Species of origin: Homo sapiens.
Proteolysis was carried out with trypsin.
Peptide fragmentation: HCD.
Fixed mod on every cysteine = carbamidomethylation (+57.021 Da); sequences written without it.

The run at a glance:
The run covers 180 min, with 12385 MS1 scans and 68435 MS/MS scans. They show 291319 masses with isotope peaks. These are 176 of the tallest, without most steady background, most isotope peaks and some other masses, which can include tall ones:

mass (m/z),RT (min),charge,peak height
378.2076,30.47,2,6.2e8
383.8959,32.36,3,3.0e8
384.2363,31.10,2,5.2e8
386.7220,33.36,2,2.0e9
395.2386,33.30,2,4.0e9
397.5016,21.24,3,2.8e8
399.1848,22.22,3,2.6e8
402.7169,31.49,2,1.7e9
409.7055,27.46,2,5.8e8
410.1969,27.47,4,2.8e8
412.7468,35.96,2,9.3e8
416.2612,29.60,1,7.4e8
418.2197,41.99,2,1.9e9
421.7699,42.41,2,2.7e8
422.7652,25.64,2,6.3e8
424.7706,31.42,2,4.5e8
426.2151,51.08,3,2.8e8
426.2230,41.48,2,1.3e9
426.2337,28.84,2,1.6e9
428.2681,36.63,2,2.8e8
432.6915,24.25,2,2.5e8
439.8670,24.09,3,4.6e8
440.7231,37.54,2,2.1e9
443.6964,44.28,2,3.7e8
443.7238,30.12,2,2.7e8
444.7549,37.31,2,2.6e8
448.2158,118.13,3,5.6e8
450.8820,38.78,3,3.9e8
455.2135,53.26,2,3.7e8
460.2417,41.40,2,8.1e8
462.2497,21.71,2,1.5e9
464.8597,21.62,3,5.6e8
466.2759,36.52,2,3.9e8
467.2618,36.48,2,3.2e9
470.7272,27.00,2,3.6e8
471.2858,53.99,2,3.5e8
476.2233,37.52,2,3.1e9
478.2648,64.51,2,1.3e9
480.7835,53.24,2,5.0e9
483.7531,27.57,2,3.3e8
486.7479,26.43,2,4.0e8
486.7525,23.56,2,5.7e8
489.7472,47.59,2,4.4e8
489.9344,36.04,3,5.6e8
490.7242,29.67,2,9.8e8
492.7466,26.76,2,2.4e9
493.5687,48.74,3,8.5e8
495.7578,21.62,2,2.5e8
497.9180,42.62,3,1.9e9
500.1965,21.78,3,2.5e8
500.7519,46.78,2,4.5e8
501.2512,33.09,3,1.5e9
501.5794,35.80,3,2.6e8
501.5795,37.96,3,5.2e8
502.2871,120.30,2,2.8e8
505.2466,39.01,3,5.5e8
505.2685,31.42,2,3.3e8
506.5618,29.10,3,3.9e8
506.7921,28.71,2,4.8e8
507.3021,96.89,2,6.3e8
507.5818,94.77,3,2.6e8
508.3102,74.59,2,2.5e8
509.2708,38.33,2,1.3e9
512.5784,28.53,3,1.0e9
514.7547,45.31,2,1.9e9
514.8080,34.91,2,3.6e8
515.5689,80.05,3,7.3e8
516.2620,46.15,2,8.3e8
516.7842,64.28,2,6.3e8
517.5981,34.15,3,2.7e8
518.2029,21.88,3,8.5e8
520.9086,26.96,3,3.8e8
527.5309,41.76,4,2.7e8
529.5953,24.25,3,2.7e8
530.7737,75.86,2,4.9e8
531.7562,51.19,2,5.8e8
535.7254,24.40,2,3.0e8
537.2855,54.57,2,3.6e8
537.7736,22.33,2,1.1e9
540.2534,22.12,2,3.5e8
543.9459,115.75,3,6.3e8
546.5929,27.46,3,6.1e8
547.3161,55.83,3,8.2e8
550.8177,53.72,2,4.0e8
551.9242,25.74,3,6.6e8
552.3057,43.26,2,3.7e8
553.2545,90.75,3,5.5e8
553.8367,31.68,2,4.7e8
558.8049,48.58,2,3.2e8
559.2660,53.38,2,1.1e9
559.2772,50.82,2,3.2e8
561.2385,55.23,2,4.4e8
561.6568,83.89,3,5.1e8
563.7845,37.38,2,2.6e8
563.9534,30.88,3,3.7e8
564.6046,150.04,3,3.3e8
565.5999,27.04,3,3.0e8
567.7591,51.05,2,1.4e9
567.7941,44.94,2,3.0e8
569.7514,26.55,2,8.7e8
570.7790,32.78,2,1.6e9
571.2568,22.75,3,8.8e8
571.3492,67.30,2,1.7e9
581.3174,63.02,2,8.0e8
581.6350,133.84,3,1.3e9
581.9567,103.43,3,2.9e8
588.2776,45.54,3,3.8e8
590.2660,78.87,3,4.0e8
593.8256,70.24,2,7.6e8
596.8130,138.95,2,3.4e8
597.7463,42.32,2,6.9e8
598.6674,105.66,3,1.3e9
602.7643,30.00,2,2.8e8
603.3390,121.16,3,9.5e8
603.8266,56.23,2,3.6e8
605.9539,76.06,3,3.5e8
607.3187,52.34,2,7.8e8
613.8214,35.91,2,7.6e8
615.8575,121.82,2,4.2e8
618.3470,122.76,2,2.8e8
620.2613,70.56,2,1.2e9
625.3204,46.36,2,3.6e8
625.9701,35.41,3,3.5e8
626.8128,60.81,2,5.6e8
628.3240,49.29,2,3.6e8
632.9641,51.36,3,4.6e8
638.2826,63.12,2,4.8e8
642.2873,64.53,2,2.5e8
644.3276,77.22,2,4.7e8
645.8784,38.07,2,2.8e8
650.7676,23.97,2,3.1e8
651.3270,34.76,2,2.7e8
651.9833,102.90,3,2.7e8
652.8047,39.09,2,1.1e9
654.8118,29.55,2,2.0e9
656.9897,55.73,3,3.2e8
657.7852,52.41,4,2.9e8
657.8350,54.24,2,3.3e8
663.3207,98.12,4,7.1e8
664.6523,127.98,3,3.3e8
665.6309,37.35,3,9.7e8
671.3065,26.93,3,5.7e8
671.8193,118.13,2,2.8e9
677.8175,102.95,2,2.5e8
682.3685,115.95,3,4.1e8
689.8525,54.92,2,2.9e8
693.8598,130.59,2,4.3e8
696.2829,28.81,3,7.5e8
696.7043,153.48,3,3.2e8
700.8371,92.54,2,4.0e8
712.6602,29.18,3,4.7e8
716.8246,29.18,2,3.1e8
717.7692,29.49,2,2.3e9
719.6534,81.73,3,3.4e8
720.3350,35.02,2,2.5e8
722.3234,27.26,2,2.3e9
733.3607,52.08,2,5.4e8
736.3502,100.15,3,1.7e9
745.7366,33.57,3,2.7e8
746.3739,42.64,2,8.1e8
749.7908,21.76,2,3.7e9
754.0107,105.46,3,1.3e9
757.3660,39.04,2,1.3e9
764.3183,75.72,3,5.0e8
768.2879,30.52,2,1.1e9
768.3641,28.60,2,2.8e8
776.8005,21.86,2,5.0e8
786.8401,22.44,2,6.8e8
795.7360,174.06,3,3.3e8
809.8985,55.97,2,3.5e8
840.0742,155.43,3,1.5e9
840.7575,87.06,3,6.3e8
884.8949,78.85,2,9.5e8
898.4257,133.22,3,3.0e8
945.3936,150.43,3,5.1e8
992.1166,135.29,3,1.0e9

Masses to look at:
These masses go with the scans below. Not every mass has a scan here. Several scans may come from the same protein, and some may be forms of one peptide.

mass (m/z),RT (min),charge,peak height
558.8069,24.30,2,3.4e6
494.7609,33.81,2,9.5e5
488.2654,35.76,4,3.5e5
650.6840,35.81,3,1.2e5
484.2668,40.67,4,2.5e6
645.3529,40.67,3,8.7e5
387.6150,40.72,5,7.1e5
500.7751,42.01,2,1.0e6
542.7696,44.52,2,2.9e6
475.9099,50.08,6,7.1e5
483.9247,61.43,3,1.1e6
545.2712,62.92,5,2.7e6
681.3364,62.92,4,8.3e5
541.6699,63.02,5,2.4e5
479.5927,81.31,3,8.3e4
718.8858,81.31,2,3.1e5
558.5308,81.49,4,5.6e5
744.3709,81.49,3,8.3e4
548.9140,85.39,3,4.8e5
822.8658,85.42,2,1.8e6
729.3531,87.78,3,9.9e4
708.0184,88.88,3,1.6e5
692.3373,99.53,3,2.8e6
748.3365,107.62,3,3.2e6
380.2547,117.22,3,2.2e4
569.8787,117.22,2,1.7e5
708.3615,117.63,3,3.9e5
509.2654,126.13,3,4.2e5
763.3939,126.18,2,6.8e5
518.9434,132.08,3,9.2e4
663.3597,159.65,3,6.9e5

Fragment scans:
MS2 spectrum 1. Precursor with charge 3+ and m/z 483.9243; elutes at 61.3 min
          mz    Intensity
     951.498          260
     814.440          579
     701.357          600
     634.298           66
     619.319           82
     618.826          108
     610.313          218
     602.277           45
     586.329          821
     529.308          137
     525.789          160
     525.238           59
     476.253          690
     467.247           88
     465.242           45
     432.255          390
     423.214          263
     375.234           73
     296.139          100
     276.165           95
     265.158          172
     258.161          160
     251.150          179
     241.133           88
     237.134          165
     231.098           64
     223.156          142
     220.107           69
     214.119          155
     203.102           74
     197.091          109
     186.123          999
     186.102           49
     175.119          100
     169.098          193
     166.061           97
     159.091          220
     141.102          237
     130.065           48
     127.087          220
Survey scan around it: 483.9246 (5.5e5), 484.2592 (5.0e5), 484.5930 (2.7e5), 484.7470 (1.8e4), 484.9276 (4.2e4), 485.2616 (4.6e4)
Proposed peptide: NVWVHLDGPGVTR (0.99)
Protein: Coagulation factor XIII A chain (F13A1, P00488)
Peak annotations: 159.09 [imm. W], 175.12 [y1], 186.12 [a2], 197.09 [b2-NH3], 214.12 [b2], 223.16 [internal-HL-CO], 237.13 [internal-VH], 251.15 [internal-HL], 265.16 [y5²⁺], 276.17 [y2], 375.23 [y3], 423.21 [internal-WVH], 432.26 [y4], 465.24 [internal-VHLD], 467.25 [y9-H2O²⁺], 476.25 [y9²⁺], 525.79 [y10²⁺], 529.31 [y5], 586.33 [y6], 610.31 [y11-NH3²⁺], 618.83 [y11²⁺], 701.36 [y7], 814.44 [y8], 951.50 [y9]

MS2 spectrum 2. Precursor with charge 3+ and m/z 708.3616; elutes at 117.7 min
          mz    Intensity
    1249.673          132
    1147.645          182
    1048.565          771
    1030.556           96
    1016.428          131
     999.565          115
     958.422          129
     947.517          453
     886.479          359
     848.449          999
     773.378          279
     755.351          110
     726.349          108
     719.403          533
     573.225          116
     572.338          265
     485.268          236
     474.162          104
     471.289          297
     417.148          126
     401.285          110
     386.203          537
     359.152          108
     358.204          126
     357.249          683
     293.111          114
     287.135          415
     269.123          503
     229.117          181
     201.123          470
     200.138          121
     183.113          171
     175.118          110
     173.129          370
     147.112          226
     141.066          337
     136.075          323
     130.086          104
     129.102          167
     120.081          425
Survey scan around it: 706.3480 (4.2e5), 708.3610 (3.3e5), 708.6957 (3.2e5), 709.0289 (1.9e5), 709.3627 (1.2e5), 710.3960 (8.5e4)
Proposed peptide: GTQVVGSDMTVTVEFTNPLK (0.99)
Protein: Coagulation factor XIII A chain (F13A1, P00488)
Peak annotations: 120.08 [imm. F], 129.10 [y1-H2O], 130.09 [y1-NH3], 141.07 [b2-H2O], 147.11 [y1], 173.13 [internal-TV-CO], 183.11 [internal-TV-H2O], 201.12 [internal-TV], 229.12 [internal-VE], 269.12 [b3-H2O], 287.14 [b3], 357.25 [y3], 386.20 [b4], 471.29 [y4], 485.27 [b5], 572.34 [y5], 719.40 [y6], 848.45 [y7], 947.52 [y8], 958.42 [b10-H2O], 1030.56 [y9-H2O], 1048.57 [y9]

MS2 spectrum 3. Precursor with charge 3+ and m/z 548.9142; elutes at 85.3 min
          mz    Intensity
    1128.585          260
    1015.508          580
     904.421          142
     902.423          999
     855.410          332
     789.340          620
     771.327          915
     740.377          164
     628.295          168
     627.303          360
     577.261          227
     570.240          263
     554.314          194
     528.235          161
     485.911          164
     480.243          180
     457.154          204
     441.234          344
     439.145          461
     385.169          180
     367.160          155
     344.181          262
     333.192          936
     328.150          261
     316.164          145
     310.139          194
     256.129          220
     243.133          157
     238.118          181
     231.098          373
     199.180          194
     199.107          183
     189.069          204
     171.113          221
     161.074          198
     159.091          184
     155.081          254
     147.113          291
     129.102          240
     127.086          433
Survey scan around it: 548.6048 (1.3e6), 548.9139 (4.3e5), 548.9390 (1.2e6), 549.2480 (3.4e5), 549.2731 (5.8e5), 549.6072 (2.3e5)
Proposed peptide: QIGGDGMMDITDTYK (0.90)
Protein: Coagulation factor XIII A chain (F13A1, P00488)
Peak annotations: 129.10 [y1-H2O], 147.11 [y1], 528.24 [b6], 627.30 [y5], 740.38 [y6], 855.41 [y7]

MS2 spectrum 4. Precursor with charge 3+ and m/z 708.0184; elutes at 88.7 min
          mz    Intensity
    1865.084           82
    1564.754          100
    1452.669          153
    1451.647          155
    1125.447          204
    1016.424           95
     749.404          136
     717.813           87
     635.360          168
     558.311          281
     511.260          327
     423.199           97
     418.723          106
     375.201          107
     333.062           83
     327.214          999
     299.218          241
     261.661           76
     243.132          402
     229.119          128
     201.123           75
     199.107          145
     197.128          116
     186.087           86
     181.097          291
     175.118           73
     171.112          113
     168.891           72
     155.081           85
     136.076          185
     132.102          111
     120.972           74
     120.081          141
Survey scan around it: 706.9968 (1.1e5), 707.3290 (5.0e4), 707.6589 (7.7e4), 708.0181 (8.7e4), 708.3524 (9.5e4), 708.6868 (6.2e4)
Proposed peptide: RAVPPNNSNAAEDDLPTVEL (0.90)
Protein: Coagulation factor XIII A chain (F13A1, P00488)
Peak annotations: 132.10 [y1], 171.11 [internal-AV], 181.10 [internal-PT-H2O], 186.09 [internal-NA], 197.13 [internal-VP], 199.11 [internal-PT], 201.12 [internal-TV], 229.12 [internal-DL], 243.13 [y2-H2O], 299.22 [a3], 327.21 [b3], 375.20 [b7²⁺], 418.72 [b8²⁺], 423.20 [internal-PPNN], 511.26 [b10²⁺], 558.31 [y5], 635.36 [b6], 717.81 [b14-NH3²⁺], 749.40 [b7], 1451.65 [b14], 1564.75 [b15]

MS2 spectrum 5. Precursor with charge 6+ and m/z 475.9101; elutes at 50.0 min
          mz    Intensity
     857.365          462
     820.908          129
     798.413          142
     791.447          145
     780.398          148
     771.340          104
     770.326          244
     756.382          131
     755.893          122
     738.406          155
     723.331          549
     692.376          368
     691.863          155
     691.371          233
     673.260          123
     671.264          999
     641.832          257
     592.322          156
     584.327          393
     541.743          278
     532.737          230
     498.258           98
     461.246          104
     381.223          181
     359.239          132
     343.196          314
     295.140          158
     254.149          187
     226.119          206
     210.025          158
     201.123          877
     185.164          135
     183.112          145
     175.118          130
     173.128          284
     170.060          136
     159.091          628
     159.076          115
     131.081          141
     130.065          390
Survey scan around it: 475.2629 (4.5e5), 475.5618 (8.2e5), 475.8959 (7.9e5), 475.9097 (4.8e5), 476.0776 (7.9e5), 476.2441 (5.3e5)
Proposed peptide: EIRPNSTVQWEEVCRPWVSGHRK (0.60)
Protein: Coagulation factor XIII A chain (F13A1, P00488), if the peptide is right
Peak annotations: 159.09 [imm. W], 381.22 [b3-H2O], 461.25 [y11³⁺], 584.33 [y5], 592.32 [b5-H2O], 641.83 [y10²⁺], 691.37 [y11²⁺], 755.89 [y12²⁺], 756.38 [b18³⁺], 780.40 [b7-H2O], 798.41 [b7]

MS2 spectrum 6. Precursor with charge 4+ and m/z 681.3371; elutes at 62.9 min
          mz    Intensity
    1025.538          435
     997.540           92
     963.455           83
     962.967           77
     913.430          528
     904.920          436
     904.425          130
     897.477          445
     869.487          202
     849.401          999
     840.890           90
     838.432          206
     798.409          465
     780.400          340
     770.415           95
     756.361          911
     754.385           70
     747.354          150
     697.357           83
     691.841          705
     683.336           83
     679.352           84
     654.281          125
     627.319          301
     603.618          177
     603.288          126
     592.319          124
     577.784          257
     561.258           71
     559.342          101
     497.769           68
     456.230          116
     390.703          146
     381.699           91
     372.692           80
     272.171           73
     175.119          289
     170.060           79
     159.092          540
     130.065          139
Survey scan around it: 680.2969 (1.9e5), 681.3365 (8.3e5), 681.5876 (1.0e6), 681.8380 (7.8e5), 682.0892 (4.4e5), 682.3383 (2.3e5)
Proposed peptide: EIRPNSTVQWEEVCRPWVSGHR (0.99)
Protein: Coagulation factor XIII A chain (F13A1, P00488)
Peak annotations: 159.09 [imm. W], 175.12 [y1], 390.70 [b7-H2O²⁺], 456.23 [y4], 497.77 [y8²⁺], 577.78 [y9²⁺], 592.32 [b5-H2O], 627.32 [y10²⁺], 679.35 [b6-H2O], 691.84 [y11²⁺], 697.36 [b6], 747.35 [y12-H2O²⁺], 756.36 [y12²⁺], 770.42 [a7], 780.40 [b7-H2O], 798.41 [b7], 838.43 [y7], 840.89 [y13-NH3²⁺], 849.40 [y13²⁺], 869.49 [a8], 897.48 [b8], 904.43 [y14-H2O²⁺], 904.92 [y14-NH3²⁺], 913.43 [y14²⁺], 962.97 [y15²⁺], 997.54 [a9], 1025.54 [b9]

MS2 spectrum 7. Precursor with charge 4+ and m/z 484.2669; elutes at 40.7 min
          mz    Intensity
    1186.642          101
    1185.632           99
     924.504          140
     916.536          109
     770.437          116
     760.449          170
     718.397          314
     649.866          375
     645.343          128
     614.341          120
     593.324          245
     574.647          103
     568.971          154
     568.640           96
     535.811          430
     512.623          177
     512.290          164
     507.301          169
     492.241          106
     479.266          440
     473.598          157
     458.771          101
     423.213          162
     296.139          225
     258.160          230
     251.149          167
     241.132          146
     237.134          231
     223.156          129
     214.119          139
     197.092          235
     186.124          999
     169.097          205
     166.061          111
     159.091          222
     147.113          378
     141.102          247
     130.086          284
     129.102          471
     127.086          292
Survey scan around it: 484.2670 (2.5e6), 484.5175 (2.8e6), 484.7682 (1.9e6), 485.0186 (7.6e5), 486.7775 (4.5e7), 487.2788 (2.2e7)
Compared with scan 1, this peptide measures about 484.29 Da heavier. The peaks in common include that scan's b2. Moved by the same mass, divided by the ion's charge: scan 1's y2 to 760.45 (y6 here), y4 to 916.54 (y8 here), y5²⁺ to 507.30 (y9²⁺ here), y7 to 1185.63 (y11 here), y9²⁺ to 718.40 (y13²⁺ here).
Proposed peptide: NVWVHLDGPGVTRPMKK (0.99)
Protein: Coagulation factor XIII A chain (F13A1, P00488)
Peak annotations: 129.10 [y1-H2O], 130.09 [y1-NH3], 147.11 [y1], 159.09 [imm. W], 186.12 [a2], 197.09 [b2-NH3], 214.12 [b2], 223.16 [internal-HL-CO], 237.13 [internal-VH], 251.15 [internal-HL], 423.21 [internal-WVH], 458.77 [y8²⁺], 479.27 [y13³⁺], 507.30 [y9²⁺], 512.29 [y14³⁺], 512.62 [y14³⁺ 13C], 535.81 [y10²⁺], 593.32 [y11²⁺], 649.87 [y12²⁺], 718.40 [y13²⁺], 760.45 [y6], 916.54 [y8], 1185.63 [y11], 1186.64 [y11 13C]

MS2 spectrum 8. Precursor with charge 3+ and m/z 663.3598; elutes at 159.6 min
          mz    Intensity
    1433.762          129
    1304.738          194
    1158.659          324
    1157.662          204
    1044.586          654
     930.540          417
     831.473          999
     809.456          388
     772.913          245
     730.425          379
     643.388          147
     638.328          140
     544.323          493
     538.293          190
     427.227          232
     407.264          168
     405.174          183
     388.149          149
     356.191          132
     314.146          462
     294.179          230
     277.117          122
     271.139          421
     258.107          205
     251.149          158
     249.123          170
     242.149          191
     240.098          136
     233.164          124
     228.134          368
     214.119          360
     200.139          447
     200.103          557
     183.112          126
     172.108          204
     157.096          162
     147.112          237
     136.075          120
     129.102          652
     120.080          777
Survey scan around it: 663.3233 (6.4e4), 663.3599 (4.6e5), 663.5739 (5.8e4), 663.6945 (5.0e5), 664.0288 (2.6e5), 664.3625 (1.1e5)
Proposed peptide: (+43.01)-GVNLQEFLNVTSVHLFK (0.85)
Protein: Coagulation factor XIII A chain (F13A1, P00488)
Peak annotations: 120.08 [imm. F], 129.10 [y1-H2O], 147.11 [y1], 172.11 [a2], 200.10 [b2], 200.14 [internal-NL-CO], 214.12 [internal-VN], 228.13 [internal-NL], 240.10 [internal-QE-H2O], 242.15 [internal-LQ], 249.12 [internal-EF-CO], 251.15 [internal-HL], 258.11 [internal-QE], 277.12 [internal-EF], 294.18 [y2], 314.15 [b3], 356.19 [internal-NLQ], 405.17 [internal-QEF], 407.26 [y3], 427.23 [b4], 544.32 [y4], 643.39 [y5], 730.43 [y6], 772.91 [y13-NH3²⁺], 831.47 [y7], 930.54 [y8], 1044.59 [y9], 1157.66 [y10], 1304.74 [y11], 1433.76 [y12]

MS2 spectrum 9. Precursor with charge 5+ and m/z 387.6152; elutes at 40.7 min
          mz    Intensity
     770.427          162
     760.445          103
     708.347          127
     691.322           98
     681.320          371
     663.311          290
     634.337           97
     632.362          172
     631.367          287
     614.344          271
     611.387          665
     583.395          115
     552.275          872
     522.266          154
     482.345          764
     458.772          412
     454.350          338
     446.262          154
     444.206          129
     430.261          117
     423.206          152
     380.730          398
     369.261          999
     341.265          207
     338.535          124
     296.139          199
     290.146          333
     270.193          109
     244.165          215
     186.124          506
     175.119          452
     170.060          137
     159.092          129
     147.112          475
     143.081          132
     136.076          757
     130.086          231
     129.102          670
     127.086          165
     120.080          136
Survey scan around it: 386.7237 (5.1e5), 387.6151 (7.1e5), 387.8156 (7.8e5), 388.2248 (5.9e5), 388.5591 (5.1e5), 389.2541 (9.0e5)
Same neutral mass as scan 7, in a different charge state and at about the same time. Recurring here: scan 7's y1, y6 and y8²⁺.
Proposed peptide: NVWVHLDGPGVTRPMKK (0.90)
Protein: Coagulation factor XIII A chain (F13A1, P00488)
Peak annotations: 129.10 [y1-H2O], 130.09 [y1-NH3], 147.11 [y1], 159.09 [imm. W], 186.12 [a2], 338.54 [y9³⁺], 380.73 [y6²⁺], 430.26 [y7²⁺], 458.77 [y8²⁺], 760.45 [y6]
Apparently also in the isolation window: RIVIEYVDR (3+), giving 175.12 [y1], 270.19 [b2], 290.15 [y2], 369.26 [b3], 482.35 [b4], 552.28 [y4], 611.39 [b5], 681.32 [y5]

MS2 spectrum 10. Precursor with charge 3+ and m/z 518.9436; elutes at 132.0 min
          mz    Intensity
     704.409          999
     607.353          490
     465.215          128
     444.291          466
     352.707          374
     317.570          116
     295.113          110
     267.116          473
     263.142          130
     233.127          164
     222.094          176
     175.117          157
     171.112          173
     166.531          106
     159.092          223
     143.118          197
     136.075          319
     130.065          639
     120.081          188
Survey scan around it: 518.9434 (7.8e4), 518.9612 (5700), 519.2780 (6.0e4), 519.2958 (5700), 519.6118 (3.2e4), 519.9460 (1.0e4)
Proposed peptide: MYVAVWTPYGVLR (0.99)
Protein: Coagulation factor XIII A chain (F13A1, P00488)
Peak annotations: 136.08 [imm. Y], 143.12 [internal-VA-CO], 159.09 [imm. W], 171.11 [internal-VA], 175.12 [y1], 267.12 [a2], 295.11 [b2], 352.71 [y6²⁺], 444.29 [y4], 465.22 [b4], 607.35 [y5], 704.41 [y6]

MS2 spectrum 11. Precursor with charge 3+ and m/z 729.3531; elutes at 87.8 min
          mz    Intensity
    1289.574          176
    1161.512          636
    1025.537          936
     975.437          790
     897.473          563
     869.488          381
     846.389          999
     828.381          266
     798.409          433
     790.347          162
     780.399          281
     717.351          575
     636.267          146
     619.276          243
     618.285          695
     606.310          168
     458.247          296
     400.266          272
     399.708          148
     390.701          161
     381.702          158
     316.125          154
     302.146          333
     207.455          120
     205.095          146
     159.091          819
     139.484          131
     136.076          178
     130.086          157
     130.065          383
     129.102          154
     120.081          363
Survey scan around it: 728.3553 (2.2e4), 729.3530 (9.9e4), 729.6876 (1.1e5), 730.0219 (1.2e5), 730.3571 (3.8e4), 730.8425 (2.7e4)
Relative to scan 6, the neutral mass is about 536.28 Da lighter. The peaks in common include scan 6's b7, b8 and b9. Moved by the same mass: scan 6's y7 to 302.15 (y2 here).
Proposed peptide: EIRPNSTVQWEEVCRPW (0.99)
Protein: Coagulation factor XIII A chain (F13A1, P00488)
Peak annotations: 159.09 [imm. W], 205.10 [y1], 302.15 [y2], 390.70 [b7-H2O²⁺], 399.71 [b7²⁺], 458.25 [y3], 606.31 [b10²⁺], 618.29 [y4], 717.35 [y5], 780.40 [b7-H2O], 798.41 [b7], 828.38 [y6-H2O], 846.39 [y6], 897.47 [b8], 975.44 [y7], 1025.54 [b9], 1161.51 [y8], 1289.57 [y9]

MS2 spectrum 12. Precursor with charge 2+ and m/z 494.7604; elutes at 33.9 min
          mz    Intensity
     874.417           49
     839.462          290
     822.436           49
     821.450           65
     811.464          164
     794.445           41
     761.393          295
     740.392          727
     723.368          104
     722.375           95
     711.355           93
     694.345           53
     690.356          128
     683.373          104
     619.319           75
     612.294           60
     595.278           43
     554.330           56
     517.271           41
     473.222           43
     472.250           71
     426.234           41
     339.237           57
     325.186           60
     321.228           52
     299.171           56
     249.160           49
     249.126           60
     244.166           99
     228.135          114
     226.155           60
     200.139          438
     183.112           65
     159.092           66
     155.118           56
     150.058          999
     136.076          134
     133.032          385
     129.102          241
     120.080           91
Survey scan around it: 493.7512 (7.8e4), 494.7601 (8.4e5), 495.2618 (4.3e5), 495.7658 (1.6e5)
Proposed peptide: KPLNTEGVM (0.99)
Protein: Coagulation factor XIII A chain (F13A1, P00488)
Peak annotations: 150.06 [y1], 200.14 [internal-LN-CO], 226.16 [b2], 228.14 [internal-LN], 249.13 [y2], 321.23 [b3-H2O], 325.19 [internal-PLN], 339.24 [b3], 426.23 [internal-PLNT], 554.33 [b5], 612.29 [internal-PLNTEG], 683.37 [b6], 722.38 [b7-H2O], 723.37 [b7-NH3], 740.39 [b7], 811.46 [a8], 821.45 [b8-H2O], 822.44 [b8-NH3], 839.46 [b8]

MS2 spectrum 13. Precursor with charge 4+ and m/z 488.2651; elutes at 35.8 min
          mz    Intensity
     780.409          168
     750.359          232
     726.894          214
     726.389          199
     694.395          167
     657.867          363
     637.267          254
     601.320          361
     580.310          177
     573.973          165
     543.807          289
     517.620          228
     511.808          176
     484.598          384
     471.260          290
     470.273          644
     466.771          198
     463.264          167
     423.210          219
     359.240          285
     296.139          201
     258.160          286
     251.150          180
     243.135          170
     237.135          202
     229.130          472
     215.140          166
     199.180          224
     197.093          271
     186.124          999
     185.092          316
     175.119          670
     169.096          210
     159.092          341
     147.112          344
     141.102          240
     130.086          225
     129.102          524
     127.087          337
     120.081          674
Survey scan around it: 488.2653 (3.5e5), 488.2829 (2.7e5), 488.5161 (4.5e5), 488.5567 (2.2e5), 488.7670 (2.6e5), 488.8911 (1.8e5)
Relative to scan 7, this peptide measures about 15.99 Da heavier. Recurring here: that scan's y1. Moved by the same mass, divided by the ion's charge: that scan's y8²⁺ to 466.77, y10²⁺ to 543.81, y11²⁺ to 601.32, y12²⁺ to 657.87, y13²⁺ to 726.39.
Proposed peptide: NVWVHLDGPGVTRPM(+15.99)KK (0.90)
Protein: Coagulation factor XIII A chain (F13A1, P00488)
Peak annotations: 129.10 [y1-H2O], 130.09 [y1-NH3], 147.11 [y1], 159.09 [imm. W], 186.12 [a2], 197.09 [b2-NH3], 423.21 [internal-WVH], 466.77 [y8²⁺], 484.60 [y13³⁺], 511.81 [y10-CH4SO²⁺], 517.62 [y14³⁺], 543.81 [y10²⁺], 601.32 [y11²⁺], 657.87 [y12²⁺], 694.40 [y13-CH4SO²⁺], 726.39 [y13²⁺], 726.89 [y13²⁺ 13C]

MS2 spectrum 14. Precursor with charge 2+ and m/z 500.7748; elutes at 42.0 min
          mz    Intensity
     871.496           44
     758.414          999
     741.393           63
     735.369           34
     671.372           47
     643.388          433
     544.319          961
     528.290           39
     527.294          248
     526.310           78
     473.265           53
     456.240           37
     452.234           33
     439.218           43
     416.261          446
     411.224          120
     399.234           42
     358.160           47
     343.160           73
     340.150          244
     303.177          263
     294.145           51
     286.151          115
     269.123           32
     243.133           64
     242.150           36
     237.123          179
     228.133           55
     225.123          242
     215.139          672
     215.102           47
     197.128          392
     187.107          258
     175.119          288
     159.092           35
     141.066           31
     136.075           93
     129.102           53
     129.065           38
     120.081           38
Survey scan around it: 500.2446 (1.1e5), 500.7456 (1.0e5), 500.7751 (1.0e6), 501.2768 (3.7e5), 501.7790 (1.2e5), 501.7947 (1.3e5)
Proposed peptide: ELDVQIQR (0.99)
Protein: Coagulation factor XIII A chain (F13A1, P00488)
Peak annotations: 175.12 [y1], 187.11 [internal-DV-CO], 215.10 [internal-DV], 215.14 [a2], 225.12 [b2-H2O], 228.13 [internal-VQ], 242.15 [internal-QI], 243.13 [b2], 286.15 [y2-NH3], 303.18 [y2], 340.15 [b3-H2O], 343.16 [internal-DVQ], 358.16 [b3], 399.23 [y3-NH3], 416.26 [y3], 439.22 [b4-H2O], 526.31 [y4-H2O], 527.29 [y4-NH3], 544.32 [y4], 643.39 [y5], 741.39 [y6-NH3], 758.41 [y6], 871.50 [y7]

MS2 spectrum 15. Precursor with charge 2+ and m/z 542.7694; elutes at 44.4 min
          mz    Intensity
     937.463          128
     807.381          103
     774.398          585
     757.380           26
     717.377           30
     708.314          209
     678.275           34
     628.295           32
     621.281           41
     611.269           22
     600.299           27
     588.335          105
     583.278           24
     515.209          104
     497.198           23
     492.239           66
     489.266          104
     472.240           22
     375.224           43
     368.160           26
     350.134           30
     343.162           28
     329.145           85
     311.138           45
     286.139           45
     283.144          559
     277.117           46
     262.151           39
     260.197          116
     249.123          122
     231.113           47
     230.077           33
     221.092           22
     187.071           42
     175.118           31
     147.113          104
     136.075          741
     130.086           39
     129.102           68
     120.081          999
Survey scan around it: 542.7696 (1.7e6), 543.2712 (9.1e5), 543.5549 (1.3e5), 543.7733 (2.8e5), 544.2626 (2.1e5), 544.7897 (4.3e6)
Proposed peptide: FYGEVNDIK (0.99)
Protein: Coagulation factor XIII A chain (F13A1, P00488)
Peak annotations: 120.08 [imm. F], 129.10 [y1-H2O], 130.09 [y1-NH3], 136.08 [imm. Y], 147.11 [y1], 187.07 [internal-GE], 221.09 [internal-YG], 230.08 [internal-ND], 260.20 [y2], 283.14 [a2], 286.14 [internal-GEV], 311.14 [b2], 329.15 [internal-VND], 343.16 [internal-EVN], 350.13 [internal-YGE], 368.16 [b3], 375.22 [y3], 472.24 [y4-NH3], 489.27 [y4], 497.20 [b4], 588.34 [y5], 717.38 [y6], 774.40 [y7], 937.46 [y8]

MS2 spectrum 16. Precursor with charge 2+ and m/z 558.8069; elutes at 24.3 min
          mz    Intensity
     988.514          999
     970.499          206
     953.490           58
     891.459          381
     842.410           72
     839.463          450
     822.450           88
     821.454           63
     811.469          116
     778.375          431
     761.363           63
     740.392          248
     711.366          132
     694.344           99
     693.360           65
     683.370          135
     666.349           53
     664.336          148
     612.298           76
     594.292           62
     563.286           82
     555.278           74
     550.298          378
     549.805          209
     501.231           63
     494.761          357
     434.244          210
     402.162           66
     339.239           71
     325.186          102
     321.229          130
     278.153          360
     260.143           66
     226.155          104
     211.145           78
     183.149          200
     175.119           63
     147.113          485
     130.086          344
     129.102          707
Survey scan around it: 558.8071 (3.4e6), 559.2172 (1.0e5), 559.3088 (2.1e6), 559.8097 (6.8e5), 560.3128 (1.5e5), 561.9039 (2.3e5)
Against scan 12, the neutral mass is about 128.09 Da heavier. Recurring here: that scan's b2, b3, b6, b7 and b8. Shifted by that mass: scan 12's y1 to 278.15 (y2 here).
Proposed peptide: KPLNTEGVMK (0.99)
Protein: Coagulation factor XIII A chain (F13A1, P00488)
Peak annotations: 129.10 [y1-H2O], 130.09 [y1-NH3], 147.11 [y1], 183.15 [internal-PL-CO], 211.15 [internal-PL], 226.16 [b2], 260.14 [y2-H2O], 278.15 [y2], 321.23 [b3-H2O], 325.19 [internal-PLN], 339.24 [b3], 402.16 [internal-NTEG], 434.24 [y4], 494.76 [y9²⁺], 549.81 [p-H2O²⁺], 550.30 [p-NH3²⁺], 555.28 [internal-PLNTE], 563.29 [y5], 612.30 [internal-PLNTEG], 664.34 [y6], 666.35 [b6-NH3], 683.37 [b6], 740.39 [b7], 778.38 [y7], 811.47 [a8], 821.45 [b8-H2O], 839.46 [b8], 891.46 [y8], 970.50 [b9], 988.51 [y9]

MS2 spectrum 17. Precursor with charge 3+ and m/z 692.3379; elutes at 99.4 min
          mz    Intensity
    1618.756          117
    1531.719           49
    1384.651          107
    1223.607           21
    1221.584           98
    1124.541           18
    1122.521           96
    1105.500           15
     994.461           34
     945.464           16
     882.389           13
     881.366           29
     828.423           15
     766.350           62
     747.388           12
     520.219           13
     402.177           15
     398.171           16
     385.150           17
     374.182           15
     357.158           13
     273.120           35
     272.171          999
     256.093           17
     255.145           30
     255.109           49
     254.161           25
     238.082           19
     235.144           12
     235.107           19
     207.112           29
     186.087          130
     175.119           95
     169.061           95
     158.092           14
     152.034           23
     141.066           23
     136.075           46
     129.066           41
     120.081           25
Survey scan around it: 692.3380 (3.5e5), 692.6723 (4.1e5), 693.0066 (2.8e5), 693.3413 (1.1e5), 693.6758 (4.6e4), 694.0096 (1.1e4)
Proposed peptide: GQSFYVQIDFSRPYDPR (0.90)
Protein: Coagulation factor XIII A chain (F13A1, P00488)
Peak annotations: 120.08 [imm. F], 136.08 [imm. Y], 158.09 [a2], 169.06 [b2-NH3], 175.12 [y1], 186.09 [b2], 207.11 [internal-SF-CO], 235.11 [internal-SF], 254.16 [y2-H2O], 255.11 [b3-H2O], 255.15 [y2-NH3], 256.09 [b3-NH3], 272.17 [y2], 273.12 [b3], 398.17 [internal-SFY], 402.18 [b4-H2O], 828.42 [y13²⁺], 945.46 [y15²⁺]

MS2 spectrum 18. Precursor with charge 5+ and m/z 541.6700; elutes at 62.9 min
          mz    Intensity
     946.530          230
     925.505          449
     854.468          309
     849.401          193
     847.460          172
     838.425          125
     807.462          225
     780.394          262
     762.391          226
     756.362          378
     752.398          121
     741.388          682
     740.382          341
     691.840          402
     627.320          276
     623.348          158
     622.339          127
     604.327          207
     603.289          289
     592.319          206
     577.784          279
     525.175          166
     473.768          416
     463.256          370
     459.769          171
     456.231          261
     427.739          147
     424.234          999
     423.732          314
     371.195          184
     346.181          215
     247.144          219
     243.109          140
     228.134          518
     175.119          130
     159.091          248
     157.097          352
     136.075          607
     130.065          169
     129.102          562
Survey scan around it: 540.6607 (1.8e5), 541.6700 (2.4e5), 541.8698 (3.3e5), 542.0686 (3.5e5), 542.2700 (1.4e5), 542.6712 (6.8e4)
Against scan 6, the neutral mass is about 18.01 Da lighter. Recurring here: scan 6's y1, y4, y7, y9²⁺, y10²⁺, y11²⁺, y12²⁺ and y13²⁺. Moved by the same mass: scan 6's b7 to 780.39.
Proposed peptide: (-18.01)-EIRPNSTVQWEEVCRPWVSGHR (0.55)
Protein: Coagulation factor XIII A chain (F13A1, P00488), if the peptide is right
Peak annotations: 159.09 [imm. W], 175.12 [y1], 371.20 [y6²⁺], 456.23 [y4], 577.78 [y9²⁺], 592.32 [b5], 627.32 [y10²⁺], 691.84 [y11²⁺], 756.36 [y12²⁺], 762.39 [b7-H2O], 780.39 [b7], 838.43 [y7], 849.40 [y13²⁺]

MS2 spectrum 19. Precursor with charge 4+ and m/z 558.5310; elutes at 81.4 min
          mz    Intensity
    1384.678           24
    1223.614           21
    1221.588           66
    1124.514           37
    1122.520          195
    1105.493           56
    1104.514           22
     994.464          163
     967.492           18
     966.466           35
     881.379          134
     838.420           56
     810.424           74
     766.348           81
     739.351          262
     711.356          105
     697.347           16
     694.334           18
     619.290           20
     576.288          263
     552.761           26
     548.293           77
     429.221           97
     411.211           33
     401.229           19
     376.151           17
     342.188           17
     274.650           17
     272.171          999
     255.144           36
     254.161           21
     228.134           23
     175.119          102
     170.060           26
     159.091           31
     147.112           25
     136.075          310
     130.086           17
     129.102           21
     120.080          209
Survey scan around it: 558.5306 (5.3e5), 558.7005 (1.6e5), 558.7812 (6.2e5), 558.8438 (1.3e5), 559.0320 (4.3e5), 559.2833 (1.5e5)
Relative to scan 17, this peptide measures about 156.10 Da heavier. Shared peaks include scan 17's y1 and y2. Shifted by that mass: scan 17's b2 to 342.19 (b3 here), b3 to 429.22 (b4 here).
Proposed peptide: RGQSFYVQIDFSRPYDPR (0.90)
Protein: Coagulation factor XIII A chain (F13A1, P00488)
Peak annotations: 120.08 [imm. F], 136.08 [imm. Y], 175.12 [y1], 228.13 [internal-VQ], 254.16 [y2-H2O], 255.14 [y2-NH3], 272.17 [y2], 342.19 [b3], 376.15 [internal-PYD], 411.21 [b4-H2O], 429.22 [b4], 548.29 [a5], 576.29 [b5], 697.35 [y11²⁺], 711.36 [a6], 739.35 [b6], 810.42 [a7], 838.42 [b7]

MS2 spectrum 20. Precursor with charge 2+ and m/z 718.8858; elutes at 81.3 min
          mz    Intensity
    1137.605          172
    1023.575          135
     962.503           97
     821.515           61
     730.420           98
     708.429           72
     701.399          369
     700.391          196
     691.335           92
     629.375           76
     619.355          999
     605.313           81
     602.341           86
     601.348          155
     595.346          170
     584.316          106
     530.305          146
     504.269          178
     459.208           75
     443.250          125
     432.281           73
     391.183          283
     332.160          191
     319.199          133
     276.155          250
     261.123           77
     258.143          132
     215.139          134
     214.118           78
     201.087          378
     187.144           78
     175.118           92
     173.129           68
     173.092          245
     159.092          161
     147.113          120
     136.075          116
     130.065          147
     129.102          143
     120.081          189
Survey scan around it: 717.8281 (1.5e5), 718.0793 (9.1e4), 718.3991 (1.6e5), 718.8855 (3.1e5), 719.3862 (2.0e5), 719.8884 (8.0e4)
Proposed peptide: AEVNSDLIYITAK (0.99)
Protein: Coagulation factor XIII A chain (F13A1, P00488)
Peak annotations: 129.10 [y1-H2O], 136.08 [imm. Y], 147.11 [y1], 173.09 [a2], 201.09 [b2], 319.20 [y3], 432.28 [y4], 595.35 [y5], 708.43 [y6], 821.52 [y7], 1023.58 [y9], 1137.61 [y10]

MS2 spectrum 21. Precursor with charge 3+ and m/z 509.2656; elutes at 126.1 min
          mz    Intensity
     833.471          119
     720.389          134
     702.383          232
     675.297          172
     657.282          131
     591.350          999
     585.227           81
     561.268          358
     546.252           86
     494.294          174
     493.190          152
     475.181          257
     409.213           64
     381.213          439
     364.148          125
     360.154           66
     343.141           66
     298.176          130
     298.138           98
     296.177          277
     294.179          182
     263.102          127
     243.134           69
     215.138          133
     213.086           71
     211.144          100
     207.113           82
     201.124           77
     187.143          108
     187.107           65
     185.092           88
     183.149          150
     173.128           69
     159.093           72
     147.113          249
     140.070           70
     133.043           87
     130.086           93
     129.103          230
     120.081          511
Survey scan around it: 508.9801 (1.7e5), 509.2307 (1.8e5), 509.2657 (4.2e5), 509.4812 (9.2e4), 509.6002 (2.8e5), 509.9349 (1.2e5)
Proposed peptide: ETFDVTLEPLSFK (0.99)
Protein: Coagulation factor XIII A chain (F13A1, P00488)
Peak annotations: 120.08 [imm. F], 129.10 [y1-H2O], 130.09 [y1-NH3], 147.11 [y1], 173.13 [internal-VT-CO], 183.15 [internal-PL-CO], 187.14 [internal-TL-CO], 201.12 [internal-VT], 211.14 [internal-PL], 213.09 [b2-H2O], 215.14 [internal-TL], 243.13 [internal-LE], 263.10 [internal-FD], 294.18 [y2], 296.18 [y5²⁺], 298.18 [internal-PLS], 360.15 [b3-H2O], 364.15 [internal-TFD], 381.21 [y3], 475.18 [b4-H2O], 493.19 [b4], 494.29 [y4], 591.35 [y5], 675.30 [b6-H2O], 702.38 [y6-H2O], 720.39 [y6], 833.47 [y7]

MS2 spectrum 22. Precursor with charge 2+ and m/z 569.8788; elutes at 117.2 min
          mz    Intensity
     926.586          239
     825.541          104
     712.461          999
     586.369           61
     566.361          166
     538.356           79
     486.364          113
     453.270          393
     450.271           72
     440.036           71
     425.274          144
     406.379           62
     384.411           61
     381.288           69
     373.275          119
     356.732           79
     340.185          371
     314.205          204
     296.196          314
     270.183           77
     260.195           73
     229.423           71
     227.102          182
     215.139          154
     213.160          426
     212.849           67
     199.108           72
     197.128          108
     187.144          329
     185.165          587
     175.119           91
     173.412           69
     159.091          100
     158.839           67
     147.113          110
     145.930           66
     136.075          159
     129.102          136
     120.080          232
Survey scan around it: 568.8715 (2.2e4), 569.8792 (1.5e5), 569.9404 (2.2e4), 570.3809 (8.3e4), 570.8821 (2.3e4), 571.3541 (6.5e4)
Proposed peptide: VLTIPEIIIK (0.99)
Protein: Coagulation factor XIII A chain (F13A1, P00488)
Peak annotations: 129.10 [y1-H2O], 147.11 [y1], 185.17 [a2], 187.14 [internal-LT-CO], 197.13 [internal-LT-H2O], 199.11 [internal-PE-CO], 213.16 [b2], 215.14 [internal-LT], 227.10 [internal-PE], 260.20 [y2], 296.20 [b3-H2O], 314.21 [b3], 340.19 [internal-IPE], 356.73 [y6²⁺], 373.28 [y3], 425.27 [internal-LTIP], 453.27 [internal-IPEI], 486.36 [y4], 712.46 [y6], 825.54 [y7], 926.59 [y8]

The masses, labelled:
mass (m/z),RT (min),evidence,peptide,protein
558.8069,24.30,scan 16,KPLNTEGVMK,F13A1
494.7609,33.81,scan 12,KPLNTEGVM,F13A1
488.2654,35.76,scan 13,NVWVHLDGPGVTRPM(+15.99)KK,F13A1
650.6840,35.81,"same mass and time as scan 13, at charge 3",NVWVHLDGPGVTRPM(+15.99)KK,F13A1
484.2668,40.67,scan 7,NVWVHLDGPGVTRPMKK,F13A1
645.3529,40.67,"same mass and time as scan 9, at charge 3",NVWVHLDGPGVTRPMKK,F13A1
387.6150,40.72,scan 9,NVWVHLDGPGVTRPMKK,F13A1
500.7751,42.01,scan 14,ELDVQIQR,F13A1
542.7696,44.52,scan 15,FYGEVNDIK,F13A1
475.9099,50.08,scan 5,EIRPNSTVQWEEVCRPWVSGHRK (uncertain),"F13A1, if the peptide is right"
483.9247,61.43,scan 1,NVWVHLDGPGVTR,F13A1
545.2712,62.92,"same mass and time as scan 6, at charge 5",EIRPNSTVQWEEVCRPWVSGHR,F13A1
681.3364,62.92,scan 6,EIRPNSTVQWEEVCRPWVSGHR,F13A1
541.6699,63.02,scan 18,(-18.01)-EIRPNSTVQWEEVCRPWVSGHR (uncertain),"F13A1, if the peptide is right"
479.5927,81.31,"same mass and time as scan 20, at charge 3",AEVNSDLIYITAK,F13A1
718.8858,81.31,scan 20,AEVNSDLIYITAK,F13A1
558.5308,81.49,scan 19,RGQSFYVQIDFSRPYDPR,F13A1
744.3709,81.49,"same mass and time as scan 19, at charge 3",RGQSFYVQIDFSRPYDPR,F13A1
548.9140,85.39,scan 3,QIGGDGMMDITDTYK,F13A1
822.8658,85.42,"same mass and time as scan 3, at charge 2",QIGGDGMMDITDTYK,F13A1
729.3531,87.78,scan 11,EIRPNSTVQWEEVCRPW,F13A1
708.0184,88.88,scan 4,RAVPPNNSNAAEDDLPTVEL,F13A1
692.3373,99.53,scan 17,GQSFYVQIDFSRPYDPR,F13A1
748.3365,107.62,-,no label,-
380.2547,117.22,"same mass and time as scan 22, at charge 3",VLTIPEIIIK,F13A1
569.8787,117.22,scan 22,VLTIPEIIIK,F13A1
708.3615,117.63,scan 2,GTQVVGSDMTVTVEFTNPLK,F13A1
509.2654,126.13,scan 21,ETFDVTLEPLSFK,F13A1
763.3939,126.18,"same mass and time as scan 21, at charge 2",ETFDVTLEPLSFK,F13A1
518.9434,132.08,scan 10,MYVAVWTPYGVLR,F13A1
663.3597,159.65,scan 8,(+43.01)-GVNLQEFLNVTSVHLFK,F13A1

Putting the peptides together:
- Scans 1, 2, 3, 4, 6, 7, 8, 9, 10, 11, 12, 13, 14, 15, 16, 17, 19, 20, 21 and 22: 18 peptides of Coagulation factor XIII A chain (F13A1, P00488). These scans cover residues 13-32, 39-55, 79-96, 160-172, 214-222, 434-446, 469-483, 505-514, 572-584, 627-636, 639-658, 663-679, 683-704 and 721-728 of its 732 residues. Scans 5 and 18 may belong here too.